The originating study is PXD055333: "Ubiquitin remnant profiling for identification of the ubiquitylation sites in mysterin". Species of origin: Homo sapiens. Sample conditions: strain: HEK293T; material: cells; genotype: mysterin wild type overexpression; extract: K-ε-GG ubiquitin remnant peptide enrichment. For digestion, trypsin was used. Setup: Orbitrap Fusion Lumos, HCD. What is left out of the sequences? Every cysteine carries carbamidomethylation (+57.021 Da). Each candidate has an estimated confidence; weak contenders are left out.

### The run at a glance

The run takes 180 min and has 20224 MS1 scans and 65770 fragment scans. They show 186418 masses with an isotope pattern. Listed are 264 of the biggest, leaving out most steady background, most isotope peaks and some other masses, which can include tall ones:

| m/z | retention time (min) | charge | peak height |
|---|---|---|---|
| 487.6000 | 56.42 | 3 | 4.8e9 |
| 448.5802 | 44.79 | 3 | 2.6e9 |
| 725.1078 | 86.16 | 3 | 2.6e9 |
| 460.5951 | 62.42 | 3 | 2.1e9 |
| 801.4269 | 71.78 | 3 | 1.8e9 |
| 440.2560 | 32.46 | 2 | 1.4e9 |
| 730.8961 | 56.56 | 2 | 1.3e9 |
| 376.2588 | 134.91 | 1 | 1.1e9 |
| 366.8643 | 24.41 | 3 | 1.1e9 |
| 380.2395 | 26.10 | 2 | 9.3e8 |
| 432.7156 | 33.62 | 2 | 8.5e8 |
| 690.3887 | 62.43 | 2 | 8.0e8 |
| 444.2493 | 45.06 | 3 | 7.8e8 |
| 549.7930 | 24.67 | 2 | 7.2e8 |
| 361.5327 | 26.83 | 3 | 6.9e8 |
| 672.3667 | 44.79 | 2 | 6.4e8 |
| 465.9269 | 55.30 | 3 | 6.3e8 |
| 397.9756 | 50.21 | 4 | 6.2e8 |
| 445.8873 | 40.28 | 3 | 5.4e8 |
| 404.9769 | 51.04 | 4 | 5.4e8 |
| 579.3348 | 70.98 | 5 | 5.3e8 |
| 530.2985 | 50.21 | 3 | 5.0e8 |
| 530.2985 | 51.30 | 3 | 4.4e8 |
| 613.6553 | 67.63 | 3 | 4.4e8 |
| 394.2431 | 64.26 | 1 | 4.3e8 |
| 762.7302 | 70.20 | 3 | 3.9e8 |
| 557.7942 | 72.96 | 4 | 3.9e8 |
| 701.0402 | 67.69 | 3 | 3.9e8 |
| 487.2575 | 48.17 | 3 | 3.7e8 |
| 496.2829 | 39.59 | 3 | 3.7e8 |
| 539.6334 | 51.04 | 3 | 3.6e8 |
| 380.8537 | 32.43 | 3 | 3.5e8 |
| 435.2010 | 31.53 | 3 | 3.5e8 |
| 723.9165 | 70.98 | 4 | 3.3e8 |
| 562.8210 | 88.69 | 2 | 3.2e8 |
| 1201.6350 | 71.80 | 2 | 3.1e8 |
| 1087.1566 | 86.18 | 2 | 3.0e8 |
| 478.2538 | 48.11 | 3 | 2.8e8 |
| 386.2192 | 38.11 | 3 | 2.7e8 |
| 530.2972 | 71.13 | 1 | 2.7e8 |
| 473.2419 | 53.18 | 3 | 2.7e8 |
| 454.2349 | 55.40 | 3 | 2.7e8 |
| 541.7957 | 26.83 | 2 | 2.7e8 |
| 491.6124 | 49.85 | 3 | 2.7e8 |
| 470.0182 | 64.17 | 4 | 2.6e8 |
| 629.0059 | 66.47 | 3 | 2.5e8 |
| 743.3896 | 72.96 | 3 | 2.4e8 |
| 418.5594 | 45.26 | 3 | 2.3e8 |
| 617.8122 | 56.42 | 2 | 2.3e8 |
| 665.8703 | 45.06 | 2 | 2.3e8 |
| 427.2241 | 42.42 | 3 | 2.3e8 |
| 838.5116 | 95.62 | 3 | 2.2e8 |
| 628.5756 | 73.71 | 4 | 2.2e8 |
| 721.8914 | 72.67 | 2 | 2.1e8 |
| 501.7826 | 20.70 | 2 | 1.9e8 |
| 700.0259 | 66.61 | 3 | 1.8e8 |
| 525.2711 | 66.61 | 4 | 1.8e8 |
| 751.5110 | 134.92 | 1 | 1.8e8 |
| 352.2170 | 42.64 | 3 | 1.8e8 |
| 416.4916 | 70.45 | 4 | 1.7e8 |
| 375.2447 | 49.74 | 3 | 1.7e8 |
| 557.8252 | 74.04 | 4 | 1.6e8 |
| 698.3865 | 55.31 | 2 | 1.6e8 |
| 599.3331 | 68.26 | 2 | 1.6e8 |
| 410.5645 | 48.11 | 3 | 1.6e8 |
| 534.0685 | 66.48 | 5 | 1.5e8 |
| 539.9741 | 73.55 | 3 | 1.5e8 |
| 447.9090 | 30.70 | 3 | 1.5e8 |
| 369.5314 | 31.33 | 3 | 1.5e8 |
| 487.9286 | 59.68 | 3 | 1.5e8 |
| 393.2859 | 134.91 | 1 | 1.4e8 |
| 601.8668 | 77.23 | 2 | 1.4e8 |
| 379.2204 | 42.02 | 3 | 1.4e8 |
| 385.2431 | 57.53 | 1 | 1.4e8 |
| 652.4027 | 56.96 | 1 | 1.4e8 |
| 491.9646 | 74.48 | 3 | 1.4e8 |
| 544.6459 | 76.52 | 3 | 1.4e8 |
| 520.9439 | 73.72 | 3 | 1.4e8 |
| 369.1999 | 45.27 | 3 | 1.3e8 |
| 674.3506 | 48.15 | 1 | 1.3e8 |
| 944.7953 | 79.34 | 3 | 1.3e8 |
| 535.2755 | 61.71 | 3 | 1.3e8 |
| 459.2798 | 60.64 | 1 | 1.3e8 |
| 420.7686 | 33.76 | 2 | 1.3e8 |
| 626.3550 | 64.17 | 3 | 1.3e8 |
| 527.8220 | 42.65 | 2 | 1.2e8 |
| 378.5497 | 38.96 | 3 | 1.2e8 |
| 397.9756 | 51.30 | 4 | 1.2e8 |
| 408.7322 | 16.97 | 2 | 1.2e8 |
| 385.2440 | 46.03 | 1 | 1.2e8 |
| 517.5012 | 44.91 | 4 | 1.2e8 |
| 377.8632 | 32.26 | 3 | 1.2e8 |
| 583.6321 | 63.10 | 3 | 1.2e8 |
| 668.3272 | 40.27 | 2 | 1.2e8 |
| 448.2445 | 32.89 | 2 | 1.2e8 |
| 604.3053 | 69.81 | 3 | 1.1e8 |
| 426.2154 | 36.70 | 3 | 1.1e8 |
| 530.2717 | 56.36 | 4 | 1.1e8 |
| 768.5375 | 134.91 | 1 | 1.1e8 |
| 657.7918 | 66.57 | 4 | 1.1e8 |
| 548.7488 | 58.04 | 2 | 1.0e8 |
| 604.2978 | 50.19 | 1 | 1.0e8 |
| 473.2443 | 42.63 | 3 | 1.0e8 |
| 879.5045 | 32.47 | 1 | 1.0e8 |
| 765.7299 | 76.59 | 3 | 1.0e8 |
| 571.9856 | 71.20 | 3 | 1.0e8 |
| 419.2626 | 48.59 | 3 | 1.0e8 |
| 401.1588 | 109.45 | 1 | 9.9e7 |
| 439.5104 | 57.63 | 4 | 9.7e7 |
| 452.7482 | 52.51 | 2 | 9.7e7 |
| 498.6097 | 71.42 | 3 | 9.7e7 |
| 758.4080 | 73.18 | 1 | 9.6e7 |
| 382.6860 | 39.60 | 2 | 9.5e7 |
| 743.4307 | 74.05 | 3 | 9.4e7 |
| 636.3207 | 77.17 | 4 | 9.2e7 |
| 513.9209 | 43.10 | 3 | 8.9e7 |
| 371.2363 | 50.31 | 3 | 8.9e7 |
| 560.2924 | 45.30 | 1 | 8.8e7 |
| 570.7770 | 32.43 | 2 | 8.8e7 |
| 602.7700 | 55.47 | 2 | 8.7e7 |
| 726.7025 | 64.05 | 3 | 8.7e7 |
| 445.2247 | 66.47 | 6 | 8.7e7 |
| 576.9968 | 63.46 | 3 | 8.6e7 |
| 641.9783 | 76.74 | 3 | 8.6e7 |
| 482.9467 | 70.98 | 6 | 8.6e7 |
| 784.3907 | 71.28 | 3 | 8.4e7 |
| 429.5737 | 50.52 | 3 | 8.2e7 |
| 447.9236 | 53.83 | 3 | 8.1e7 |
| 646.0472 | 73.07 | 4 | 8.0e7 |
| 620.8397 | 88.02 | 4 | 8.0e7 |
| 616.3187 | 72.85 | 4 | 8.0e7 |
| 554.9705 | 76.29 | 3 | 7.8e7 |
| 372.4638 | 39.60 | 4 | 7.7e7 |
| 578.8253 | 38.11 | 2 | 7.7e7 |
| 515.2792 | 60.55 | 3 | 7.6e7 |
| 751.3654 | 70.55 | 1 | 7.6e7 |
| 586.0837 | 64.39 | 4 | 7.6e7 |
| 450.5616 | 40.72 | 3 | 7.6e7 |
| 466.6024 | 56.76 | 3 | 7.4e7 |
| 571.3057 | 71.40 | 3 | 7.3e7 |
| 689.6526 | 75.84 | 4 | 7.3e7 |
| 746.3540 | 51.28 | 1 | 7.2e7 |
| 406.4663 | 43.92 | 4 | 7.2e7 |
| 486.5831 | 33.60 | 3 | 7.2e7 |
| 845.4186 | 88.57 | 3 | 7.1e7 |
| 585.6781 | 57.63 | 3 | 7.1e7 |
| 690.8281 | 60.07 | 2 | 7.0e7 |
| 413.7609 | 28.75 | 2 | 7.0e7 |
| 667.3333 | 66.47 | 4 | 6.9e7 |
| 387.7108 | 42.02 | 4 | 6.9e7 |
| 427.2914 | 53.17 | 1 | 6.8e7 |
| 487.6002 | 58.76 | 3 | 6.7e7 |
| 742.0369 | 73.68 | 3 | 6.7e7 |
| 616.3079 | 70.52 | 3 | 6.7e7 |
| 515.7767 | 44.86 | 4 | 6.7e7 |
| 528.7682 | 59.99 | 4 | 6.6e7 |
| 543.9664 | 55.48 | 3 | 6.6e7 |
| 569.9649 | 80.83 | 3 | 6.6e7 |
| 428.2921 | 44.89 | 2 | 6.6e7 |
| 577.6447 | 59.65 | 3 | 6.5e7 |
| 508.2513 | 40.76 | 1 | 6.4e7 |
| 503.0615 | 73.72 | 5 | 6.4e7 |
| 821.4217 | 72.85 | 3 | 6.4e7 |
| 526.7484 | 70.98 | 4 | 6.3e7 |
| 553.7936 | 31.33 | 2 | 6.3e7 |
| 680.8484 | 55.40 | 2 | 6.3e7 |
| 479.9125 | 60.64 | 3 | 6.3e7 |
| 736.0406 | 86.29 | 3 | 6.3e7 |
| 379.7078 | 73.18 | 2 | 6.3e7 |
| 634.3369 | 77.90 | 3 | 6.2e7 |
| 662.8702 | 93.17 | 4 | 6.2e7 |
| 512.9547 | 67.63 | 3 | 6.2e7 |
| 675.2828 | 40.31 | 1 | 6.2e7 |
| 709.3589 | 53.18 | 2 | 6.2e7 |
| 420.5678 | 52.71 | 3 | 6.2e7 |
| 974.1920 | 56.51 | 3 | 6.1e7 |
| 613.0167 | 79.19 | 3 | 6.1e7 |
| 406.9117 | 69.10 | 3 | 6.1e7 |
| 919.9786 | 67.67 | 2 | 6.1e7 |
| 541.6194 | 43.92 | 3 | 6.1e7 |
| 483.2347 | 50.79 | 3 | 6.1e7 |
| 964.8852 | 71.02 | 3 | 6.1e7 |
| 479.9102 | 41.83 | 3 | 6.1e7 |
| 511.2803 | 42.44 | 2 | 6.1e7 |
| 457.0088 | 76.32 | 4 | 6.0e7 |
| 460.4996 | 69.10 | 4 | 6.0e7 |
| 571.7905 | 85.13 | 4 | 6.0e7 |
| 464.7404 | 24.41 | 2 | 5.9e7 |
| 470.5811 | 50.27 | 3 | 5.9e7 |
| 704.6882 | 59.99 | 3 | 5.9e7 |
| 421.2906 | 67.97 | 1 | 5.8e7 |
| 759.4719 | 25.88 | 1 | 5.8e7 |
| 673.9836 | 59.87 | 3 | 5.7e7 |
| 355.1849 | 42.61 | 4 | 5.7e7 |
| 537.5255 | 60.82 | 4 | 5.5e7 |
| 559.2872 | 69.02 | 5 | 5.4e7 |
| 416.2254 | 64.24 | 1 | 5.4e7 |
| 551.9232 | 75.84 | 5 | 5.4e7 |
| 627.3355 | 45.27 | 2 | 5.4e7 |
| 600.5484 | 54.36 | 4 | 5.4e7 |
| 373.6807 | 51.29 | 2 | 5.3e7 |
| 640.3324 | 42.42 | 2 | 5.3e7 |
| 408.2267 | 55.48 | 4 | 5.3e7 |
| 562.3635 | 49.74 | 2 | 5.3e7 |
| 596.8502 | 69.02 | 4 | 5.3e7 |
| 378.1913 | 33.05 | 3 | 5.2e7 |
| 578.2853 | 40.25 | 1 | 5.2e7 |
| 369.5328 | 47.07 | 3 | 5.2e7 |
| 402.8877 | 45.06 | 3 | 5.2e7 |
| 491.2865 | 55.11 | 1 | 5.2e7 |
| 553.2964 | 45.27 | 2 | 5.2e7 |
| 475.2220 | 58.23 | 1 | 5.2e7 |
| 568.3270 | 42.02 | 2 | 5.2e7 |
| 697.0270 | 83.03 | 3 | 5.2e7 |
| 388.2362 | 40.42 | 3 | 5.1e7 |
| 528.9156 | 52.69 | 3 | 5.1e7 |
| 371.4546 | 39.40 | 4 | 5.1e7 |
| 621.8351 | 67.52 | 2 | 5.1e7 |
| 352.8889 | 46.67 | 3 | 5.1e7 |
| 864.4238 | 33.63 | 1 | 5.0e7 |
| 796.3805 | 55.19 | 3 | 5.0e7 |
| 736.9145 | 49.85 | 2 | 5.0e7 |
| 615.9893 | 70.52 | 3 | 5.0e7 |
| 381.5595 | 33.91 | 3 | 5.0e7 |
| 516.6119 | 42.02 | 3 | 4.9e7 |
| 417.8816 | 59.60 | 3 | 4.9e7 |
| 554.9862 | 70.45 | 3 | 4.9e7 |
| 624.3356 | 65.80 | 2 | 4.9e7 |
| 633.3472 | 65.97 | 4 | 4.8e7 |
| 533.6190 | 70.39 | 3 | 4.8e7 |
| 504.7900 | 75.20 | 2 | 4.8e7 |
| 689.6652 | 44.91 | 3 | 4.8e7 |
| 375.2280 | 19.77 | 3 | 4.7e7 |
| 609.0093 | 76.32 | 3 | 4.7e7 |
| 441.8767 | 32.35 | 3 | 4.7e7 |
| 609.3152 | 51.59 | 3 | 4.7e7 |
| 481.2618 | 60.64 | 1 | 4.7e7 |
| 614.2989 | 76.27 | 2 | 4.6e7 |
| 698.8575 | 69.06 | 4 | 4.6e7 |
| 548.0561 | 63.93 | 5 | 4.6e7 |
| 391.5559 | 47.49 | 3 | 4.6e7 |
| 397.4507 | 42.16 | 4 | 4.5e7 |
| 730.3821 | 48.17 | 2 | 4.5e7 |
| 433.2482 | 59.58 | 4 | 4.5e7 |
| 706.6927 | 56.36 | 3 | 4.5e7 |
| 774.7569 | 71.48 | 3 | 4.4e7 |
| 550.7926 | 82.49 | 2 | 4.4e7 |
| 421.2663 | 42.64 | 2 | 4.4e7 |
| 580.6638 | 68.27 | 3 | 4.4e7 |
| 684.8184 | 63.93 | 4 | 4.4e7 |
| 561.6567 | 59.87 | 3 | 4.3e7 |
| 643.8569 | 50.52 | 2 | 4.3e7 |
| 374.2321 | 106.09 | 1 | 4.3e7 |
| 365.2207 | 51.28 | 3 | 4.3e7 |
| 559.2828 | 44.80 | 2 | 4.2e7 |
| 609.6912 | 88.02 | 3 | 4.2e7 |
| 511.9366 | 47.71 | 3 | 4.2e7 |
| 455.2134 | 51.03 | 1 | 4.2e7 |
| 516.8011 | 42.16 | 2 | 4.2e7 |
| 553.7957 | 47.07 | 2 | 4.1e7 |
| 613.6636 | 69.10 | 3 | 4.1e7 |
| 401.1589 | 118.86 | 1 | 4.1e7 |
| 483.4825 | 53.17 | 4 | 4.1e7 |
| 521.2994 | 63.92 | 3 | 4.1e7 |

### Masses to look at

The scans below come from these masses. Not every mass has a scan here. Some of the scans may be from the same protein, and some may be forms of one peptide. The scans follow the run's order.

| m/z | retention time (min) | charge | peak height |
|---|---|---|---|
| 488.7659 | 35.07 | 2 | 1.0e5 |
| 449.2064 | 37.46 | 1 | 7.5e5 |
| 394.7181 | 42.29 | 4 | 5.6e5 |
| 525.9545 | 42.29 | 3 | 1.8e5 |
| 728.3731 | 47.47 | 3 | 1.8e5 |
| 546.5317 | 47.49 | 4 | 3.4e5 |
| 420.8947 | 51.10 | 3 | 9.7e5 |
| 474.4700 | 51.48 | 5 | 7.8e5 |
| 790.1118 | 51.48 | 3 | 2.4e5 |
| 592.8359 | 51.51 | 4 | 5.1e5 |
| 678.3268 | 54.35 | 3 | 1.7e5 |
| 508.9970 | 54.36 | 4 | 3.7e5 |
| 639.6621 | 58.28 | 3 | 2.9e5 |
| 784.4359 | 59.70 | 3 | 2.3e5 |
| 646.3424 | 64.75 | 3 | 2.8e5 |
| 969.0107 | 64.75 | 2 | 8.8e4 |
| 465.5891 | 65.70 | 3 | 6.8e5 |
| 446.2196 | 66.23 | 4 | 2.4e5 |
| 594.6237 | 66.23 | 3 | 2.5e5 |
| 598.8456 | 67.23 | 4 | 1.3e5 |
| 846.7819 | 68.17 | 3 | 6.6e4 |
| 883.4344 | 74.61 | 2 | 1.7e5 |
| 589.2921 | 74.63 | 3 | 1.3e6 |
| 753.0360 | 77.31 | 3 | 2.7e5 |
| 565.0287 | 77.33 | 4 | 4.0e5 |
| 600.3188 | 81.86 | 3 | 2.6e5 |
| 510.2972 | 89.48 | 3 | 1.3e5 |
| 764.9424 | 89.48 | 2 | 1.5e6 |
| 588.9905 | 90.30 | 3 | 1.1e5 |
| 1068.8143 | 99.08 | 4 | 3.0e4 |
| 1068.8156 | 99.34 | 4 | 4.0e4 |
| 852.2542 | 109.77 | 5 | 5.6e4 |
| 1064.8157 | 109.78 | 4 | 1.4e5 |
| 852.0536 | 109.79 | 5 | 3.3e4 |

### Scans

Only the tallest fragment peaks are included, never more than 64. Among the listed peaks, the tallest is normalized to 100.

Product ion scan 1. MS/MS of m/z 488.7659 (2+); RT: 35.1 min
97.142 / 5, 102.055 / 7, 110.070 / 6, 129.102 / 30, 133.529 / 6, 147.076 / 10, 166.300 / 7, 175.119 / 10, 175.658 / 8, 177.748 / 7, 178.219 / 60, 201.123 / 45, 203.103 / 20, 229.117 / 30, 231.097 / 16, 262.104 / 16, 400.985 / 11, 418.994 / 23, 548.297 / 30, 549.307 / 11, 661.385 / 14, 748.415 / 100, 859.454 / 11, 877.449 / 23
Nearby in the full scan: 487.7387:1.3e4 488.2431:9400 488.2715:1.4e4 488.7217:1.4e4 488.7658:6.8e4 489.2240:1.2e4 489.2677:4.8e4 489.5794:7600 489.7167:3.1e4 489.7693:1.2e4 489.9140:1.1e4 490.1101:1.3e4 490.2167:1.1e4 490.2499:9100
Peak labels:
imm E	102.055
y1	175.119
a2	201.123
b2	229.117
y3	548.297
y4	661.385
y5	748.415
y6-H2O	859.454
y6	877.449
Putative peptide: VESIMK[GG]R (0.99)
Source protein: V-type proton ATPase catalytic subunit A (ATP6V1A, P38606)

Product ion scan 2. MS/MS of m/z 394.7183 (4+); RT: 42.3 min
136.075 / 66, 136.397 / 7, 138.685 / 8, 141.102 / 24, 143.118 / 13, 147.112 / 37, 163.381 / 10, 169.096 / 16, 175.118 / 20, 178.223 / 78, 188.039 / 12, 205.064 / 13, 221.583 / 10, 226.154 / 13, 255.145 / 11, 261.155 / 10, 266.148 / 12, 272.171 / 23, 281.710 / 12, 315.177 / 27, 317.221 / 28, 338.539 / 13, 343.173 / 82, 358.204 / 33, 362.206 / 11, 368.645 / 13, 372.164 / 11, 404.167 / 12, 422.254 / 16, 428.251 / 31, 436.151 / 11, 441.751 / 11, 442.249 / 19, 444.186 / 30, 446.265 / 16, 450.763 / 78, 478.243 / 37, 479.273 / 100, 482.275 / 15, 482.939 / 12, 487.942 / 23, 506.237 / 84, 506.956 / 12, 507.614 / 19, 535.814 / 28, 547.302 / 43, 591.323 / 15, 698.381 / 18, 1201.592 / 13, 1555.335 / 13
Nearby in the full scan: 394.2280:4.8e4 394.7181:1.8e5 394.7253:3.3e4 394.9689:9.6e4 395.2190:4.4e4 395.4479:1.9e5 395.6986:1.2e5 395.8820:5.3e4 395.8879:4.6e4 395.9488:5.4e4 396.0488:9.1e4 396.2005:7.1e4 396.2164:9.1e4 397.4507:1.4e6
Peak labels:
imm Y	136.075
y1	175.118
y2-NH3	255.145
y2	272.171
a3	315.177
b3	343.173
y5++	358.204
a4	478.243
y6++	479.273
b4	506.237
y7++	535.814
y5-NH3	698.381
Putative peptide: RGEYIK[GG]TWRPR (0.99)
Source protein: RAC-alpha serine/threonine-protein kinase (AKT1, P31749) (or a close relative)

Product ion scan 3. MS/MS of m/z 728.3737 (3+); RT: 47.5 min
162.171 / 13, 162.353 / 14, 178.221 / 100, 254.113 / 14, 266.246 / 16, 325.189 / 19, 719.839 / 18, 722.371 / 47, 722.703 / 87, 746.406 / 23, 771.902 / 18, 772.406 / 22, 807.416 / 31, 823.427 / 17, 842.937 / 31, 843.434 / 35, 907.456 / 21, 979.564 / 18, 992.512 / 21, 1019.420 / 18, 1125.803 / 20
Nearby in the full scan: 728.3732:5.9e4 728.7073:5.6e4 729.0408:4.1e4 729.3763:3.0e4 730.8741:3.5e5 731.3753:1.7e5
Peak labels:
p-H2O+++	722.371
p-NH3+++	722.703
y7	746.406
y14++	771.902
y14++ iso1	772.406
y15++	807.416
y16++	842.937
y16++ iso1	843.434
y17++	907.456
y19++	992.512
Putative peptide: QAGLEAAAK[GG]ATSSHPNSTSLK (0.85)
Source protein: E3 ubiquitin/ISG15 ligase TRIM25 (TRIM25, Q14258)

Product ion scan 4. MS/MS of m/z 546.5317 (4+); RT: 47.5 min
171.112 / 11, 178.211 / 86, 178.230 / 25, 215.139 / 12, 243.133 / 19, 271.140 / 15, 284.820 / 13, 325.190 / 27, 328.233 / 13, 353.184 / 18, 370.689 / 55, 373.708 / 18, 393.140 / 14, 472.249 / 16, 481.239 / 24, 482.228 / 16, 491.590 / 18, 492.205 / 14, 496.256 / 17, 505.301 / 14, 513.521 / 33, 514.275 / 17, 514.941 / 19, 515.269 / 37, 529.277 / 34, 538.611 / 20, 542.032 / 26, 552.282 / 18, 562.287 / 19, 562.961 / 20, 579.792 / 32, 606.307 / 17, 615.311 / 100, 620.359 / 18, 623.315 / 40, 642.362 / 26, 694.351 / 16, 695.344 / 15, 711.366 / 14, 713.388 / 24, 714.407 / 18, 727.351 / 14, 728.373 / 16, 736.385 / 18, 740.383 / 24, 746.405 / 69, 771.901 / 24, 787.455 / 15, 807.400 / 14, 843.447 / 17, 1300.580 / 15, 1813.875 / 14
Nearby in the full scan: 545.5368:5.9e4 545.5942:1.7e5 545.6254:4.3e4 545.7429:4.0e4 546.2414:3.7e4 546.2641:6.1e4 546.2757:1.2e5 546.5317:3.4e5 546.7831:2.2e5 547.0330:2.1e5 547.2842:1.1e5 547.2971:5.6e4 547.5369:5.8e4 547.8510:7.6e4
Same neutral mass as scan 3, at another charge and at about the same time. Recurring here: scan 3's y7, y14++ and y15++.
Peak labels:
GL internal	171.112
LE-CO internal	215.139
LE internal	243.133
y10+++	353.184
y7++	373.708
b5-H2O	481.239
b5-NH3	482.228
y14+++	514.941
y10++	529.277
y15+++	538.611
p-H2O++++	542.032
b6-H2O	552.282
y16+++	562.287
y11++	579.792
y12-H2O++	606.307
y12++	615.311
b7-H2O	623.315
b8-H2O	694.351
b8-NH3	695.344
p+++	728.373
y13++	736.385
y7	746.405
y14++	771.901
y15++	807.400
y17	1813.875
Putative peptide: QAGLEAAAK[GG]ATSSHPNSTSLK (0.90)
Source protein: E3 ubiquitin/ISG15 ligase TRIM25 (TRIM25, Q14258)

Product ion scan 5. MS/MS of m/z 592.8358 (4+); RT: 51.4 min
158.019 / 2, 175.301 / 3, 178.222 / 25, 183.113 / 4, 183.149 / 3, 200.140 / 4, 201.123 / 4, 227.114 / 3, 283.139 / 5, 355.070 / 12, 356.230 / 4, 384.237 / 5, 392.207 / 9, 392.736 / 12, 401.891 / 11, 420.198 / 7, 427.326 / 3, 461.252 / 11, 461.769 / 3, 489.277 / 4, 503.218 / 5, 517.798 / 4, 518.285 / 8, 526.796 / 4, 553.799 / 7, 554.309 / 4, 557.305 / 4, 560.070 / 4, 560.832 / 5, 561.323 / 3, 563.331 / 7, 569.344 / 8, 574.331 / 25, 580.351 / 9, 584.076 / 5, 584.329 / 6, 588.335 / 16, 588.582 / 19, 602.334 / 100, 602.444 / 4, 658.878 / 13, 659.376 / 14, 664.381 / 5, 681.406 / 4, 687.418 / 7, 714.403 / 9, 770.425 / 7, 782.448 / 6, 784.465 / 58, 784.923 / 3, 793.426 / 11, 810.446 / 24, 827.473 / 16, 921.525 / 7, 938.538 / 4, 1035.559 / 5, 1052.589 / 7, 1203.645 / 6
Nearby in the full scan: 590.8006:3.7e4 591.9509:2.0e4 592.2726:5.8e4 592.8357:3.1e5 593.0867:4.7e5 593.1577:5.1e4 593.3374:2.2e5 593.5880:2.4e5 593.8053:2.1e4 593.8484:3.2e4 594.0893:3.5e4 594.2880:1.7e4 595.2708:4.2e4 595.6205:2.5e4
Peak labels:
VT-H2O internal	183.113
a2	200.140
VT internal	201.123
PAN internal	283.139
K[GG]L internal	356.230
b3	384.237
y7++	392.736
y11+++	401.891
PANH internal	420.198
y4	461.252
b8-H2O++	517.798
y9++	518.285
b8++	526.796
y10++	553.799
y5-NH3	557.305
b5-NH3	563.331
y5	574.331
b5	580.351
p-H2O++++	588.335
p-NH3++++	588.582
y11++	602.334
y12++	658.878
y12++ iso1	659.376
b6-NH3	664.381
b6	681.406
y6	687.418
y18+++	714.403
a7	782.448
y7	784.465
b7-NH3	793.426
b7	810.446
y8	921.525
y9	1035.559
b8	1052.589
y11	1203.645
Putative peptide: QVRPVTEK[GG]LPANHPLLTGQR (0.99)
Source protein: V-type proton ATPase catalytic subunit A (ATP6V1A, P38606)

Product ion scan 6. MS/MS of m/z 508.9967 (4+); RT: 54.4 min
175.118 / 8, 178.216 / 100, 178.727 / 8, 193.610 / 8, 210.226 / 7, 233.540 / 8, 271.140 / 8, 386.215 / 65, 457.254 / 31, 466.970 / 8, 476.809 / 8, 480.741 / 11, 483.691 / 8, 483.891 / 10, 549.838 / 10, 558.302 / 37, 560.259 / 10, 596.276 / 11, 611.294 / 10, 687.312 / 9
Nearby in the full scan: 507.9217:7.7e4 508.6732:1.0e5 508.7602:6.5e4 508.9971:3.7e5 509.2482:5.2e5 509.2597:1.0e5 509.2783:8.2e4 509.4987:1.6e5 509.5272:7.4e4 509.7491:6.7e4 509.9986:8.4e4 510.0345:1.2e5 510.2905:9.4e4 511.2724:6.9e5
Peak labels:
y1	175.118
y3++	193.610
y5-NH3++	271.140
y3	386.215
y4	457.254
y7++	480.741
y5	558.302
Putative peptide: NPIDHVSFYCK[GG]TAPNR (0.90)
Source protein: Deoxynucleoside triphosphate triphosphohydrolase SAMHD1 (SAMHD1, Q9Y3Z3)

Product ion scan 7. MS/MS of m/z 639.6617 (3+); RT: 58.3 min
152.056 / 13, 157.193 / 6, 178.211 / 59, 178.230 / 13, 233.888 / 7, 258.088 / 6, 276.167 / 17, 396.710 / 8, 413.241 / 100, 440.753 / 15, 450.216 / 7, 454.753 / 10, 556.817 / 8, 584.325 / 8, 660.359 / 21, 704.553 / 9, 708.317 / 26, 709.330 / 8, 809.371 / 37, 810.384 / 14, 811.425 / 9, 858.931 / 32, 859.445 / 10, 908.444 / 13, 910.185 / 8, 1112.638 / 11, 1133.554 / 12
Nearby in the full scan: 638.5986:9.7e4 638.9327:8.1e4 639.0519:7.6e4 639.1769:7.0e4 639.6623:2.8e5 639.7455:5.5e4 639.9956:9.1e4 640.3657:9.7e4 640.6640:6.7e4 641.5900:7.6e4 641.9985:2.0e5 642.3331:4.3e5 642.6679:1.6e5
Peak labels:
y2	276.167
PPFK[GG] internal	584.325
y6	708.317
y7	809.371
y14++	858.931
y8	908.444
y10	1133.554
Putative peptide: LSPPFK[GG]PQVTSETDTR (0.90)
Source protein: RAC-alpha serine/threonine-protein kinase (AKT1, P31749)

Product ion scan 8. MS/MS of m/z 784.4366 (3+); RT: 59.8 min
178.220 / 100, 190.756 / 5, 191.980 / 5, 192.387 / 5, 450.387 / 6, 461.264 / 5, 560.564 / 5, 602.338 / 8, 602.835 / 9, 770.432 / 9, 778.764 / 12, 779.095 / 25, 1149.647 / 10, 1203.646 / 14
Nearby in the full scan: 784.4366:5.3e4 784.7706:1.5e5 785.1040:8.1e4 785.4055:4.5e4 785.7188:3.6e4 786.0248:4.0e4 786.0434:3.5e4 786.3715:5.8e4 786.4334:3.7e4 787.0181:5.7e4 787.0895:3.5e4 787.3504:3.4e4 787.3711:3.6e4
Peak labels:
y8++	461.264
y11++	602.338
y11++ iso1	602.835
p-NH3+++	778.764
p-NH3+++ iso1	779.095
y11	1203.646
Putative peptide: [Gln->pyro-Glu]-QVRPVTEK[GG]LPANHPLLTGQR (0.60)
Source protein: V-type proton ATPase catalytic subunit A (ATP6V1A, P38606), if the peptide is right

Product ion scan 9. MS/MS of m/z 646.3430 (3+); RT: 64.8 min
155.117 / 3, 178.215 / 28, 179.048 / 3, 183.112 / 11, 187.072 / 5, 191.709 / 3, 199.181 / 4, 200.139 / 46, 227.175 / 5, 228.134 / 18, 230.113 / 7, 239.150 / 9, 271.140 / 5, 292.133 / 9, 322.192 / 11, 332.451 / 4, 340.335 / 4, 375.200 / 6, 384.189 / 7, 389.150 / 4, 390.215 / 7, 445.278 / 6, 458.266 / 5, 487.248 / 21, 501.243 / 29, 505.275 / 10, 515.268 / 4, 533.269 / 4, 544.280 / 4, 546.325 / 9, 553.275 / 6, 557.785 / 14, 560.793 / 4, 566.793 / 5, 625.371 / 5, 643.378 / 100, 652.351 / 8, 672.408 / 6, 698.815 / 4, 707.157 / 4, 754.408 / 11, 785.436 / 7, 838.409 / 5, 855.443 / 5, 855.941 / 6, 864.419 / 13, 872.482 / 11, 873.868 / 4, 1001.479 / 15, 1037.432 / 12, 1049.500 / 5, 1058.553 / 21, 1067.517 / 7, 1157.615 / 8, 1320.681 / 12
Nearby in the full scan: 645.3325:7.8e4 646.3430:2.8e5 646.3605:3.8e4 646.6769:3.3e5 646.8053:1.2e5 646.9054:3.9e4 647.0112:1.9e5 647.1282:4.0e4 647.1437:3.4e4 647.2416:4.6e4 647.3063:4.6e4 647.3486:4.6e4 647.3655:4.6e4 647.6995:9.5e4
Peak labels:
GE internal	187.072
a2	200.139
b2	228.134
TQ internal	230.113
y6++	322.192
b3	375.200
QPTG internal	384.189
FK[GG] internal	390.215
y4	445.278
K[GG]YV internal	505.275
b8++	533.269
y5	546.325
FK[GG]Y internal	553.275
y6-H2O	625.371
y6	643.378
y7-NH3	754.408
y14++	855.443
y14++ iso1	855.941
y8	872.482
y10	1058.553
y11	1157.615
y12	1320.681
Putative peptide: NLFK[GG]YVGETQPTGQIK (0.99)
Source protein: Deoxynucleoside triphosphate triphosphohydrolase SAMHD1 (SAMHD1, Q9Y3Z3)

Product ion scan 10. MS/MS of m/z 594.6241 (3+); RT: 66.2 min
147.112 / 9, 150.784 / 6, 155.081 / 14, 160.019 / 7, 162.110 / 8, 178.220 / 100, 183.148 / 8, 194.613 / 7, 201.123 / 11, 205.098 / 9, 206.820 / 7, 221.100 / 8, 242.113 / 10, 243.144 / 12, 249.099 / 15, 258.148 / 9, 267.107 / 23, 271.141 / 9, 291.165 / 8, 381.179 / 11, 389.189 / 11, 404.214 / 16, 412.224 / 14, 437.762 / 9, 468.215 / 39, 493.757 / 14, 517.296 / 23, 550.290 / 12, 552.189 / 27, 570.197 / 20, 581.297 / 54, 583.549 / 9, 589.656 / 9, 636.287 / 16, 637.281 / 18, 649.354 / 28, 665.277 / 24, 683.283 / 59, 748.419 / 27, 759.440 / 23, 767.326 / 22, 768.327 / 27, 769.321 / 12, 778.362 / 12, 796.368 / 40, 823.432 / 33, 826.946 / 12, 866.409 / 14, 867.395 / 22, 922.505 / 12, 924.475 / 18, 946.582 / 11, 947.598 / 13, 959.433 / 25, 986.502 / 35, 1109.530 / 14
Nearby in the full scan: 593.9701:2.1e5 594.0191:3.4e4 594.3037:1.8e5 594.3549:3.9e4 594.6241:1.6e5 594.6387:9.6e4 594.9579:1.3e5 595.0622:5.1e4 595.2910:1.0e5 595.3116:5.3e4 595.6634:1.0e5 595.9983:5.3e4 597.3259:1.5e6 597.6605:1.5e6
Peak labels:
y1	147.112
LS internal	201.123
b2-H2O	249.099
b2	267.107
y3	381.179
y4-CH4SO	404.214
y6++	412.224
y4	468.215
y7++	493.757
y5-CH4SO	517.296
y8++	550.290
b5-H2O	552.189
b5	570.197
y5	581.297
b6-H2O	665.277
b6	683.283
y6-CH4SO	759.440
b7-H2O	778.362
b7	796.368
y6	823.432
y7-CH4SO	922.505
b8	959.433
y7	986.502
Putative peptide: EHMGDILYK[GG]LSSM[Oxidation]K (0.99)
Source protein: V-type proton ATPase catalytic subunit A (ATP6V1A, P38606)

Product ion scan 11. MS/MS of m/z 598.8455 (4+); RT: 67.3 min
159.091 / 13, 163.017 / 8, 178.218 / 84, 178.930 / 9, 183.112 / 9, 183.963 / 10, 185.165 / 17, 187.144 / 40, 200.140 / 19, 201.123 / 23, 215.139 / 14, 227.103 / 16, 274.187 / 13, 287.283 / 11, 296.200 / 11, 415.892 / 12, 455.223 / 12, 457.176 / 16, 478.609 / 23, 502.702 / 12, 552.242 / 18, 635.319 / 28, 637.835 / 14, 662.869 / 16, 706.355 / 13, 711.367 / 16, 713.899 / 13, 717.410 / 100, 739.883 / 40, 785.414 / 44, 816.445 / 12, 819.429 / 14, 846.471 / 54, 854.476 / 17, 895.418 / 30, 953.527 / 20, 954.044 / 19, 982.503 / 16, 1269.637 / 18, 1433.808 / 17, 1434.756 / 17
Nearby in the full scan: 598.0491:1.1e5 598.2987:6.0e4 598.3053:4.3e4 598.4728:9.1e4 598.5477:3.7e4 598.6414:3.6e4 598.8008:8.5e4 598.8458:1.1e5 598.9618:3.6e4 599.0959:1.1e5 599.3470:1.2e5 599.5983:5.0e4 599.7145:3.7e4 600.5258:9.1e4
Peak labels:
y11+++	478.609
y11++	717.410
b8	846.471
b17++	953.527
y11	1433.808
Putative peptide: GISTKPVYIPEVELNHKLIK[GG] (0.50); else GISTKPVYIPEVELNHK[GG]LIK (0.05)
Source protein: E3 ubiquitin/ISG15 ligase TRIM25 (TRIM25, Q14258), if the peptide is right

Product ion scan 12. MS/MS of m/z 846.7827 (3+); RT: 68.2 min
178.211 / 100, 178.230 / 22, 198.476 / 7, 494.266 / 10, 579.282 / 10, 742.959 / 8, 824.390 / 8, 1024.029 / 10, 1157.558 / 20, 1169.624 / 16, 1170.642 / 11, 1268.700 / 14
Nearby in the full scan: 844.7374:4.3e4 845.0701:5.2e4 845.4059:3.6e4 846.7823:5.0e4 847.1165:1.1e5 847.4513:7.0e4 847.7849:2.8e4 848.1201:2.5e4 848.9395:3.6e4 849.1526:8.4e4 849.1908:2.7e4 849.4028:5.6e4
Peak labels:
b12++	579.282
b9	824.390
b12	1157.558
y9	1169.624
y10	1268.700
Putative peptide: VGSHITGGDIYGIVSENSLIK[GG]HK (0.60)
Source protein: V-type proton ATPase catalytic subunit A (ATP6V1A, P38606), if the peptide is right

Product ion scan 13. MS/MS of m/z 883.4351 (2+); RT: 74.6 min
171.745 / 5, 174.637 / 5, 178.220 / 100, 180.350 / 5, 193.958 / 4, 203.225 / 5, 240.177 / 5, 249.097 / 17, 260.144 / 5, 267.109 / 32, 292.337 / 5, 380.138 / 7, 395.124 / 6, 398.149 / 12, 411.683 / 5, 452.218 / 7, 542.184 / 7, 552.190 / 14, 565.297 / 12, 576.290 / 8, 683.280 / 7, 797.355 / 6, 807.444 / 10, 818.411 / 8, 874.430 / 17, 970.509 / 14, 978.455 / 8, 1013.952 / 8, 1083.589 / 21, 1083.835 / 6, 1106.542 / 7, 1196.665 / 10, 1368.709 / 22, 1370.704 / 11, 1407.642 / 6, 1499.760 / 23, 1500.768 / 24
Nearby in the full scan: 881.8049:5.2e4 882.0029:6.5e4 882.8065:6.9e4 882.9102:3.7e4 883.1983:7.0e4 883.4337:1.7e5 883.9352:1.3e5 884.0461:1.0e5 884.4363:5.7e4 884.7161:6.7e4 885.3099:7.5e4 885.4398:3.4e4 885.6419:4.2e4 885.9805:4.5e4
Against scan 10, the neutral mass is about 15.99 Da lighter. The peaks in common include scan 10's b2 and b6. Moved by the same mass: scan 10's y4 to 452.218, y5 to 565.297, y6 to 807.444, y7 to 970.509.
Peak labels:
b2-H2O	249.097
y2-H2O	260.144
b2	267.109
b3-H2O	380.138
b3	398.149
y4	452.218
b5-H2O	552.190
y5	565.297
b6	683.280
y6	807.444
p-H2O++	874.430
y7	970.509
y8	1083.589
y9	1196.665
y11	1368.709
y12	1499.760
y12 iso1	1500.768
Putative peptide: EHMGDILYK[GG]LSSMK (0.99)
Source protein: V-type proton ATPase catalytic subunit A (ATP6V1A, P38606)

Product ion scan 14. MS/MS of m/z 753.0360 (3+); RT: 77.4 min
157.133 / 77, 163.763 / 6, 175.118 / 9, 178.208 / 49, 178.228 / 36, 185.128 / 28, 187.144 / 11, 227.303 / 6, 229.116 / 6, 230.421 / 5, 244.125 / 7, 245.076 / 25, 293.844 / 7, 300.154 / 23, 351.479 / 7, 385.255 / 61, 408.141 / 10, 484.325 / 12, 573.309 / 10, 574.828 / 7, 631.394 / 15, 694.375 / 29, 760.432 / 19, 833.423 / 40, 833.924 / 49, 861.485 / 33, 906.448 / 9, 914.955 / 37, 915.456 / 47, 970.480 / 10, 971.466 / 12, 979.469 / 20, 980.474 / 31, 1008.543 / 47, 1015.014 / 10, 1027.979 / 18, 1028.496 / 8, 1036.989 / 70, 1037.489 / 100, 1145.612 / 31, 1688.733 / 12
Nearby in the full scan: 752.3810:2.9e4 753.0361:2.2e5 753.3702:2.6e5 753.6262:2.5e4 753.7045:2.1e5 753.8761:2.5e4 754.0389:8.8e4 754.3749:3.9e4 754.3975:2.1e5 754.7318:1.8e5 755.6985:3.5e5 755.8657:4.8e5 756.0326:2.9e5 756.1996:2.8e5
Peak labels:
a2	157.133
y1	175.118
b2	185.128
LD internal	229.116
DE internal	245.076
b3	300.154
y3	385.255
DEY internal	408.141
y4	484.325
y9++	573.309
y5	631.394
y10++	694.375
y6	760.432
y12++	833.423
y12++ iso1	833.924
y7	861.485
y13-NH3++	906.448
y13++	914.955
y13++ iso1	915.456
y14-H2O++	970.480
y14++	979.469
y8	1008.543
y15-H2O++	1027.979
y15++	1036.989
y15++ iso1	1037.489
y9	1145.612
Putative peptide: ALDEYYDK[GG]HFTEFVPLR (0.99)
Source protein: V-type proton ATPase catalytic subunit A (ATP6V1A, P38606)

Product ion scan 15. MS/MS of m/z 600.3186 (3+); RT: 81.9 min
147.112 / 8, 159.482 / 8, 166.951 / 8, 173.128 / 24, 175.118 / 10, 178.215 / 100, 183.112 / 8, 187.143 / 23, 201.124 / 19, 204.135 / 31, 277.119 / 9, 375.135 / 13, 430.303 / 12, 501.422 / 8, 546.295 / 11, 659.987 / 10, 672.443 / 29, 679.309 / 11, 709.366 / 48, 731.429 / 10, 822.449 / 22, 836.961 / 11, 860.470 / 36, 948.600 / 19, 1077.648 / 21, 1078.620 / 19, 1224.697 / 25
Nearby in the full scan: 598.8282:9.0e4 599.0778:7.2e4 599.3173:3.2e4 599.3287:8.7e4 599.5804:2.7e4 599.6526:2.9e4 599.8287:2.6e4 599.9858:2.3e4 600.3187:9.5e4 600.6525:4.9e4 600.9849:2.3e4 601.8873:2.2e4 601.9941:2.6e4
Peak labels:
y1	147.112
a2	173.128
b2-H2O	183.112
b2	201.124
y2	204.135
MNE internal	375.135
y4	430.303
y5	672.443
y7	948.600
y8	1077.648
y9	1224.697
Putative peptide: VTMNEFEYLK[GG]LLGK (0.99)
Source protein: RAC-alpha serine/threonine-protein kinase (AKT1, P31749)

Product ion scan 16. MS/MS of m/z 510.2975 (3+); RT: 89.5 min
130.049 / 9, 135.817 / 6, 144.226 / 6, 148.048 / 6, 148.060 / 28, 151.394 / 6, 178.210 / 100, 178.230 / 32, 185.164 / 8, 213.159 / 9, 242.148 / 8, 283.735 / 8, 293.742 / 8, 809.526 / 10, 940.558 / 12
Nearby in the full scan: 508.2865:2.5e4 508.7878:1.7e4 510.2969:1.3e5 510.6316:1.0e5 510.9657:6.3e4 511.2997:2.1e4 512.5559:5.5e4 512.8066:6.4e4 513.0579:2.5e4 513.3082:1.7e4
Peak labels:
y1-H2O	130.049
y1	148.060
a2	185.164
b2	213.159
b6	809.526
b7	940.558
Putative peptide: VLK[GG]QLLMLQSLE (0.90)
Source protein: AP-2 complex subunit sigma (AP2S1, P53680)

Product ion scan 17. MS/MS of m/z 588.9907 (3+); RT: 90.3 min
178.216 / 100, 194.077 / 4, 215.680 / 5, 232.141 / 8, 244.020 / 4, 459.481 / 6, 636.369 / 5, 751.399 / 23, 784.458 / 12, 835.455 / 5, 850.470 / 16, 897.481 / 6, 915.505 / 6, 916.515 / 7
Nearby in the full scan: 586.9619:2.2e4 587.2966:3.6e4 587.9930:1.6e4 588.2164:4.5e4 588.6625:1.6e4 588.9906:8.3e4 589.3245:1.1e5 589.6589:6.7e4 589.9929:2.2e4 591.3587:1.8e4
Peak labels:
y5	636.369
y6	751.399
b6	784.458
y7	850.470
b7-H2O	897.481
b7	915.505
b7 iso1	916.515
Putative peptide: VK[GG]LLDTMVDTFLQK (0.90)
Source protein: Polyamine-modulated factor 1 (PMF1, Q6P1K2)

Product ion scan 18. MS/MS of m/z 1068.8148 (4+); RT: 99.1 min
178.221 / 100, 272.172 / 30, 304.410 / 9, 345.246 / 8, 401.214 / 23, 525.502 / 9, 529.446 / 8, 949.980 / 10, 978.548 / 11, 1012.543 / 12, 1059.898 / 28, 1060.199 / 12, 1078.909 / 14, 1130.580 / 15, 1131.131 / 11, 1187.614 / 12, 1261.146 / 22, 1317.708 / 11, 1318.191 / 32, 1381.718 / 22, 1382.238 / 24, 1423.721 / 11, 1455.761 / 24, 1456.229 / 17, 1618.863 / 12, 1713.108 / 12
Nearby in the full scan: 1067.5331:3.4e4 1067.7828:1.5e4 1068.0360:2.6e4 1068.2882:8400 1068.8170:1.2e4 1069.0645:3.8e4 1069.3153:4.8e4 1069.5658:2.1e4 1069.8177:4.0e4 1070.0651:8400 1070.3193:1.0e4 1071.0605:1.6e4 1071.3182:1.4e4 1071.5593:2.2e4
Peak labels:
y2	272.172
b3	401.214
y21++	1187.614
y22++	1261.146
y23++	1317.708
y25++	1381.718
Putative peptide: TGK[GG]PLSVELGPGIM[Oxidation]GAIFDGIQRPLSDISSQTQSIYIPR (0.60)
Source protein: V-type proton ATPase catalytic subunit A (ATP6V1A, P38606), if the peptide is right

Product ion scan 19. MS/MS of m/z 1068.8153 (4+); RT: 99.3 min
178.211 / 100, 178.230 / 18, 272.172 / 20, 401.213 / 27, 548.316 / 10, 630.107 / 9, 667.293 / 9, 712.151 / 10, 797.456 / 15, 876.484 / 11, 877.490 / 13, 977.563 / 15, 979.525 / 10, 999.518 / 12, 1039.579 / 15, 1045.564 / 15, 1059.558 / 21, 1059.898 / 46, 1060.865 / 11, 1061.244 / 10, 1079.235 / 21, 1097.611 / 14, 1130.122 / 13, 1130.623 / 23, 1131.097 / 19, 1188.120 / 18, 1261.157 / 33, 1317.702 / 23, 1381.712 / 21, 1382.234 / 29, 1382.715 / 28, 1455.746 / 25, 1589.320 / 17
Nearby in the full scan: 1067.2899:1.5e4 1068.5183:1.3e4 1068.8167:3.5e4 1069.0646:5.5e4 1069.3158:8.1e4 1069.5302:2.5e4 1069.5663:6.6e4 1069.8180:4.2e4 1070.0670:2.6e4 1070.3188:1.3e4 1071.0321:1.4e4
Peak labels:
y2	272.172
b3	401.213
y4	548.316
b7	797.456
y7	876.484
b9	1039.579
y29+++	1059.558
y29+++ iso1	1059.898
y20++	1130.122
y20++ iso1	1130.623
y22++	1261.157
y23++	1317.702
y25++	1381.712
Putative peptide: TGK[GG]PLSVELGPGIM[Oxidation]GAIFDGIQRPLSDISSQTQSIYIPR (0.90)
Source protein: V-type proton ATPase catalytic subunit A (ATP6V1A, P38606)

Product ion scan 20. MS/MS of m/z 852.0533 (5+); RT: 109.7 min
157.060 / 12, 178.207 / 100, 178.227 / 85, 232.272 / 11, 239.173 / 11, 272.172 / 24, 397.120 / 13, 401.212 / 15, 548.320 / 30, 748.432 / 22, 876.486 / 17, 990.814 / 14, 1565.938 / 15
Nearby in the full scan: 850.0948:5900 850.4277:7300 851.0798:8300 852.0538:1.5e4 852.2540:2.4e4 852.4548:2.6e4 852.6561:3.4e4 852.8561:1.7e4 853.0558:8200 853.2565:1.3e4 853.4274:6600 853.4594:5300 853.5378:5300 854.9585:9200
Relative to scan 19, this peptide measures about 16.00 Da lighter. Shared peaks include scan 19's b3, y2, y4 and y7.
Peak labels:
y2	272.172
b3	401.212
y4	548.320
y6	748.432
y7	876.486
Putative peptide: TGK[GG]PLSVELGPGIMGAIFDGIQRPLSDISSQTQSIYIPR (0.60)
Source protein: V-type proton ATPase catalytic subunit A (ATP6V1A, P38606), if the peptide is right

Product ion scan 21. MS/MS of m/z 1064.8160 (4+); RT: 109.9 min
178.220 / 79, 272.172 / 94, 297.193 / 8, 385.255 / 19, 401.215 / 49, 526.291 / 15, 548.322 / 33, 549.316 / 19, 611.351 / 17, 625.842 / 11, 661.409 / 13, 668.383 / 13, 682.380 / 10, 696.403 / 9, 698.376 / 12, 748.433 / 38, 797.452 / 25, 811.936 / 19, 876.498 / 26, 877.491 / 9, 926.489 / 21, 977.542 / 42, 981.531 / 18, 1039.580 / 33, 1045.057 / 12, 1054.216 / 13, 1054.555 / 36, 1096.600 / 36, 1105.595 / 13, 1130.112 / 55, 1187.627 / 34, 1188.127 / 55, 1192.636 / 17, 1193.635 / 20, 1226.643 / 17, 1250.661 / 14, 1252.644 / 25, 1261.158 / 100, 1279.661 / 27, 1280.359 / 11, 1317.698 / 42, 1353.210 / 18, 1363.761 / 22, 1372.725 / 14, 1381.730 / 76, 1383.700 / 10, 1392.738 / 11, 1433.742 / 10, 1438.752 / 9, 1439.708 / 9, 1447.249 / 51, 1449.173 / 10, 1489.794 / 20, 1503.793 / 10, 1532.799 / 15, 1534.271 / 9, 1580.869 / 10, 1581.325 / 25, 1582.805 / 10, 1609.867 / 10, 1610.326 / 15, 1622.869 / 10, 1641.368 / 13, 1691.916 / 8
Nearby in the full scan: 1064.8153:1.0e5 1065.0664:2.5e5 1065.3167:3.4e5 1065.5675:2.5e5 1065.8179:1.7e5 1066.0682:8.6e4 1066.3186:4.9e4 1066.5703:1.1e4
Compared with scan 19, the neutral mass is about 16.00 Da lighter. Shared peaks include scan 19's b9, y2, y4, y7, y20++, y22++, y23++ and y25++. Moved by the same mass, divided by the ion's charge: scan 19's y29+++ to 1054.216.
Peak labels:
y2	272.172
y3	385.255
b3	401.215
PLSVE internal	526.291
y4	548.322
b5	611.351
b12++	625.842
y5	661.409
b13++	682.380
b6	698.376
y6	748.433
b7	797.452
b16++	811.936
y7	876.498
b8	926.489
y8	977.542
b9	1039.580
y18++	1045.057
y29+++	1054.216
y29+++ iso1	1054.555
b10	1096.600
y9	1105.595
y20++	1130.112
y21++	1187.627
y21++ iso1	1188.127
y10	1192.636
b11	1193.635
b23++	1226.643
b12	1250.661
y22-NH3++	1252.644
y22++	1261.158
y11	1279.661
y23++	1317.698
y24++	1353.210
b13	1363.761
y25-H2O++	1372.725
y25++	1381.730
y12	1392.738
y26-NH3++	1438.752
y26++	1447.249
y27++	1503.793
b29++	1532.799
b16	1622.869
Putative peptide: TGK[GG]PLSVELGPGIMGAIFDGIQRPLSDISSQTQSIYIPR (0.99)
Source protein: V-type proton ATPase catalytic subunit A (ATP6V1A, P38606)

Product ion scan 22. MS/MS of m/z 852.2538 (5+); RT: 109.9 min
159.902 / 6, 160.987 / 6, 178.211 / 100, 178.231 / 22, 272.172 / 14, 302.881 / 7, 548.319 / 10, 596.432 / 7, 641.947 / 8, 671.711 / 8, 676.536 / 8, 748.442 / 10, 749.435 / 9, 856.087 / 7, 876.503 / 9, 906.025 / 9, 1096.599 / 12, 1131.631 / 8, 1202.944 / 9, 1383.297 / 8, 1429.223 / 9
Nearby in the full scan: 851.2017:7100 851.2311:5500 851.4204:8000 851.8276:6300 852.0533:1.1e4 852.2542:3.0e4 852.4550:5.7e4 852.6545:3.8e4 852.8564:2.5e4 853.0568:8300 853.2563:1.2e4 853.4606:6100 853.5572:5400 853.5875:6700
Peak labels:
y2	272.172
y4	548.319
y6	748.442
y7	876.503
b10	1096.599
Putative peptide: TGK[GG]PLSVELGPGIMGAIFDGIQRPLSDISSQTQSIYIPR with an M+1 precursor (0.60)
Source protein: V-type proton ATPase catalytic subunit A (ATP6V1A, P38606), if the peptide is right

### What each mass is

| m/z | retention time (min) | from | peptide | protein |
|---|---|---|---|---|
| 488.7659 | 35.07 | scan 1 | VESIMK[GG]R | ATP6V1A |
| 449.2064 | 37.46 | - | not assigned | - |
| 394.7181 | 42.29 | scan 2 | RGEYIK[GG]TWRPR | AKT1 (or a close relative) |
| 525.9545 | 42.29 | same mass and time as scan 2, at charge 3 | RGEYIK[GG]TWRPR | AKT1 (or a close relative) |
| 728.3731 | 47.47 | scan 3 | QAGLEAAAK[GG]ATSSHPNSTSLK | TRIM25 |
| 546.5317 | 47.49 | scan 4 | QAGLEAAAK[GG]ATSSHPNSTSLK | TRIM25 |
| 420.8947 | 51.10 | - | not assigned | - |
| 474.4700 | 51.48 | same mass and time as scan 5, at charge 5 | QVRPVTEK[GG]LPANHPLLTGQR | ATP6V1A |
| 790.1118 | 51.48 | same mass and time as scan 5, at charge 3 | QVRPVTEK[GG]LPANHPLLTGQR | ATP6V1A |
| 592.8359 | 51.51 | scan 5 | QVRPVTEK[GG]LPANHPLLTGQR | ATP6V1A |
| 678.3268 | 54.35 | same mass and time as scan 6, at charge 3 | NPIDHVSFYCK[GG]TAPNR | SAMHD1 |
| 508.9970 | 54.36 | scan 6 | NPIDHVSFYCK[GG]TAPNR | SAMHD1 |
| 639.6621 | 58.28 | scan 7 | LSPPFK[GG]PQVTSETDTR | AKT1 |
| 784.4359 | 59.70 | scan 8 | [Gln->pyro-Glu]-QVRPVTEK[GG]LPANHPLLTGQR (uncertain) | ATP6V1A, if the peptide is right |
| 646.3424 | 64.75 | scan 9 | NLFK[GG]YVGETQPTGQIK | SAMHD1 |
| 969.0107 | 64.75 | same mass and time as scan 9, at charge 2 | NLFK[GG]YVGETQPTGQIK | SAMHD1 |
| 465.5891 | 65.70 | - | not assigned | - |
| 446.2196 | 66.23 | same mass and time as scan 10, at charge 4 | EHMGDILYK[GG]LSSM[Oxidation]K | ATP6V1A |
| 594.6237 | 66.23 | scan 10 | EHMGDILYK[GG]LSSM[Oxidation]K | ATP6V1A |
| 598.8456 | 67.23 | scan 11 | GISTKPVYIPEVELNHKLIK[GG] (uncertain) | TRIM25, if the peptide is right |
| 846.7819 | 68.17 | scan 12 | VGSHITGGDIYGIVSENSLIK[GG]HK (uncertain) | ATP6V1A, if the peptide is right |
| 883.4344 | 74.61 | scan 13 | EHMGDILYK[GG]LSSMK | ATP6V1A |
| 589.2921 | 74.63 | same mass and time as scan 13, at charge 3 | EHMGDILYK[GG]LSSMK | ATP6V1A |
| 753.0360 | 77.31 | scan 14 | ALDEYYDK[GG]HFTEFVPLR | ATP6V1A |
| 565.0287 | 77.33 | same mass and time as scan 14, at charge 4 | ALDEYYDK[GG]HFTEFVPLR | ATP6V1A |
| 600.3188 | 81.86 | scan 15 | VTMNEFEYLK[GG]LLGK | AKT1 |
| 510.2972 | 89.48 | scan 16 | VLK[GG]QLLMLQSLE | AP2S1 |
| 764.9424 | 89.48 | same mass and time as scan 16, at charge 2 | VLK[GG]QLLMLQSLE | AP2S1 |
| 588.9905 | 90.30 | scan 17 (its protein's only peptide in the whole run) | VK[GG]LLDTMVDTFLQK | PMF1 (rests on one peptide) |
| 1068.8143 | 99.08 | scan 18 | TGK[GG]PLSVELGPGIM[Oxidation]GAIFDGIQRPLSDISSQTQSIYIPR (uncertain) | ATP6V1A, if the peptide is right |
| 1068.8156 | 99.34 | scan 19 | TGK[GG]PLSVELGPGIM[Oxidation]GAIFDGIQRPLSDISSQTQSIYIPR | ATP6V1A |
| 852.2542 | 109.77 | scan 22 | TGK[GG]PLSVELGPGIMGAIFDGIQRPLSDISSQTQSIYIPR with an M+1 precursor (uncertain) | ATP6V1A, if the peptide is right |
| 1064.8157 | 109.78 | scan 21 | TGK[GG]PLSVELGPGIMGAIFDGIQRPLSDISSQTQSIYIPR | ATP6V1A |
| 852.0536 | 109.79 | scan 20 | TGK[GG]PLSVELGPGIMGAIFDGIQRPLSDISSQTQSIYIPR (uncertain) | ATP6V1A, if the peptide is right |

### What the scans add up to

- Scans 1, 5, 10, 13, 14, 19 and 21: 5 peptides of V-type proton ATPase catalytic subunit A (ATP6V1A, P38606). These scans cover residues 82-120, 213-232, 302-308, 460-476 and 572-585 of its 617 residues. Scans 8, 12, 18, 20 and 22 may belong here too.
- Scans 2, 7 and 15: 3 peptides of RAC-alpha serine/threonine-protein kinase (AKT1, P31749). These scans cover residues 15-25, 145-158 and 421-436 of its 480 residues. 1 of the peptides could also come from a close relative.
- Scans 6 and 9: 2 peptides of Deoxynucleoside triphosphate triphosphohydrolase SAMHD1 (SAMHD1, Q9Y3Z3). These scans cover residues 452-467 and 513-528 of its 626 residues.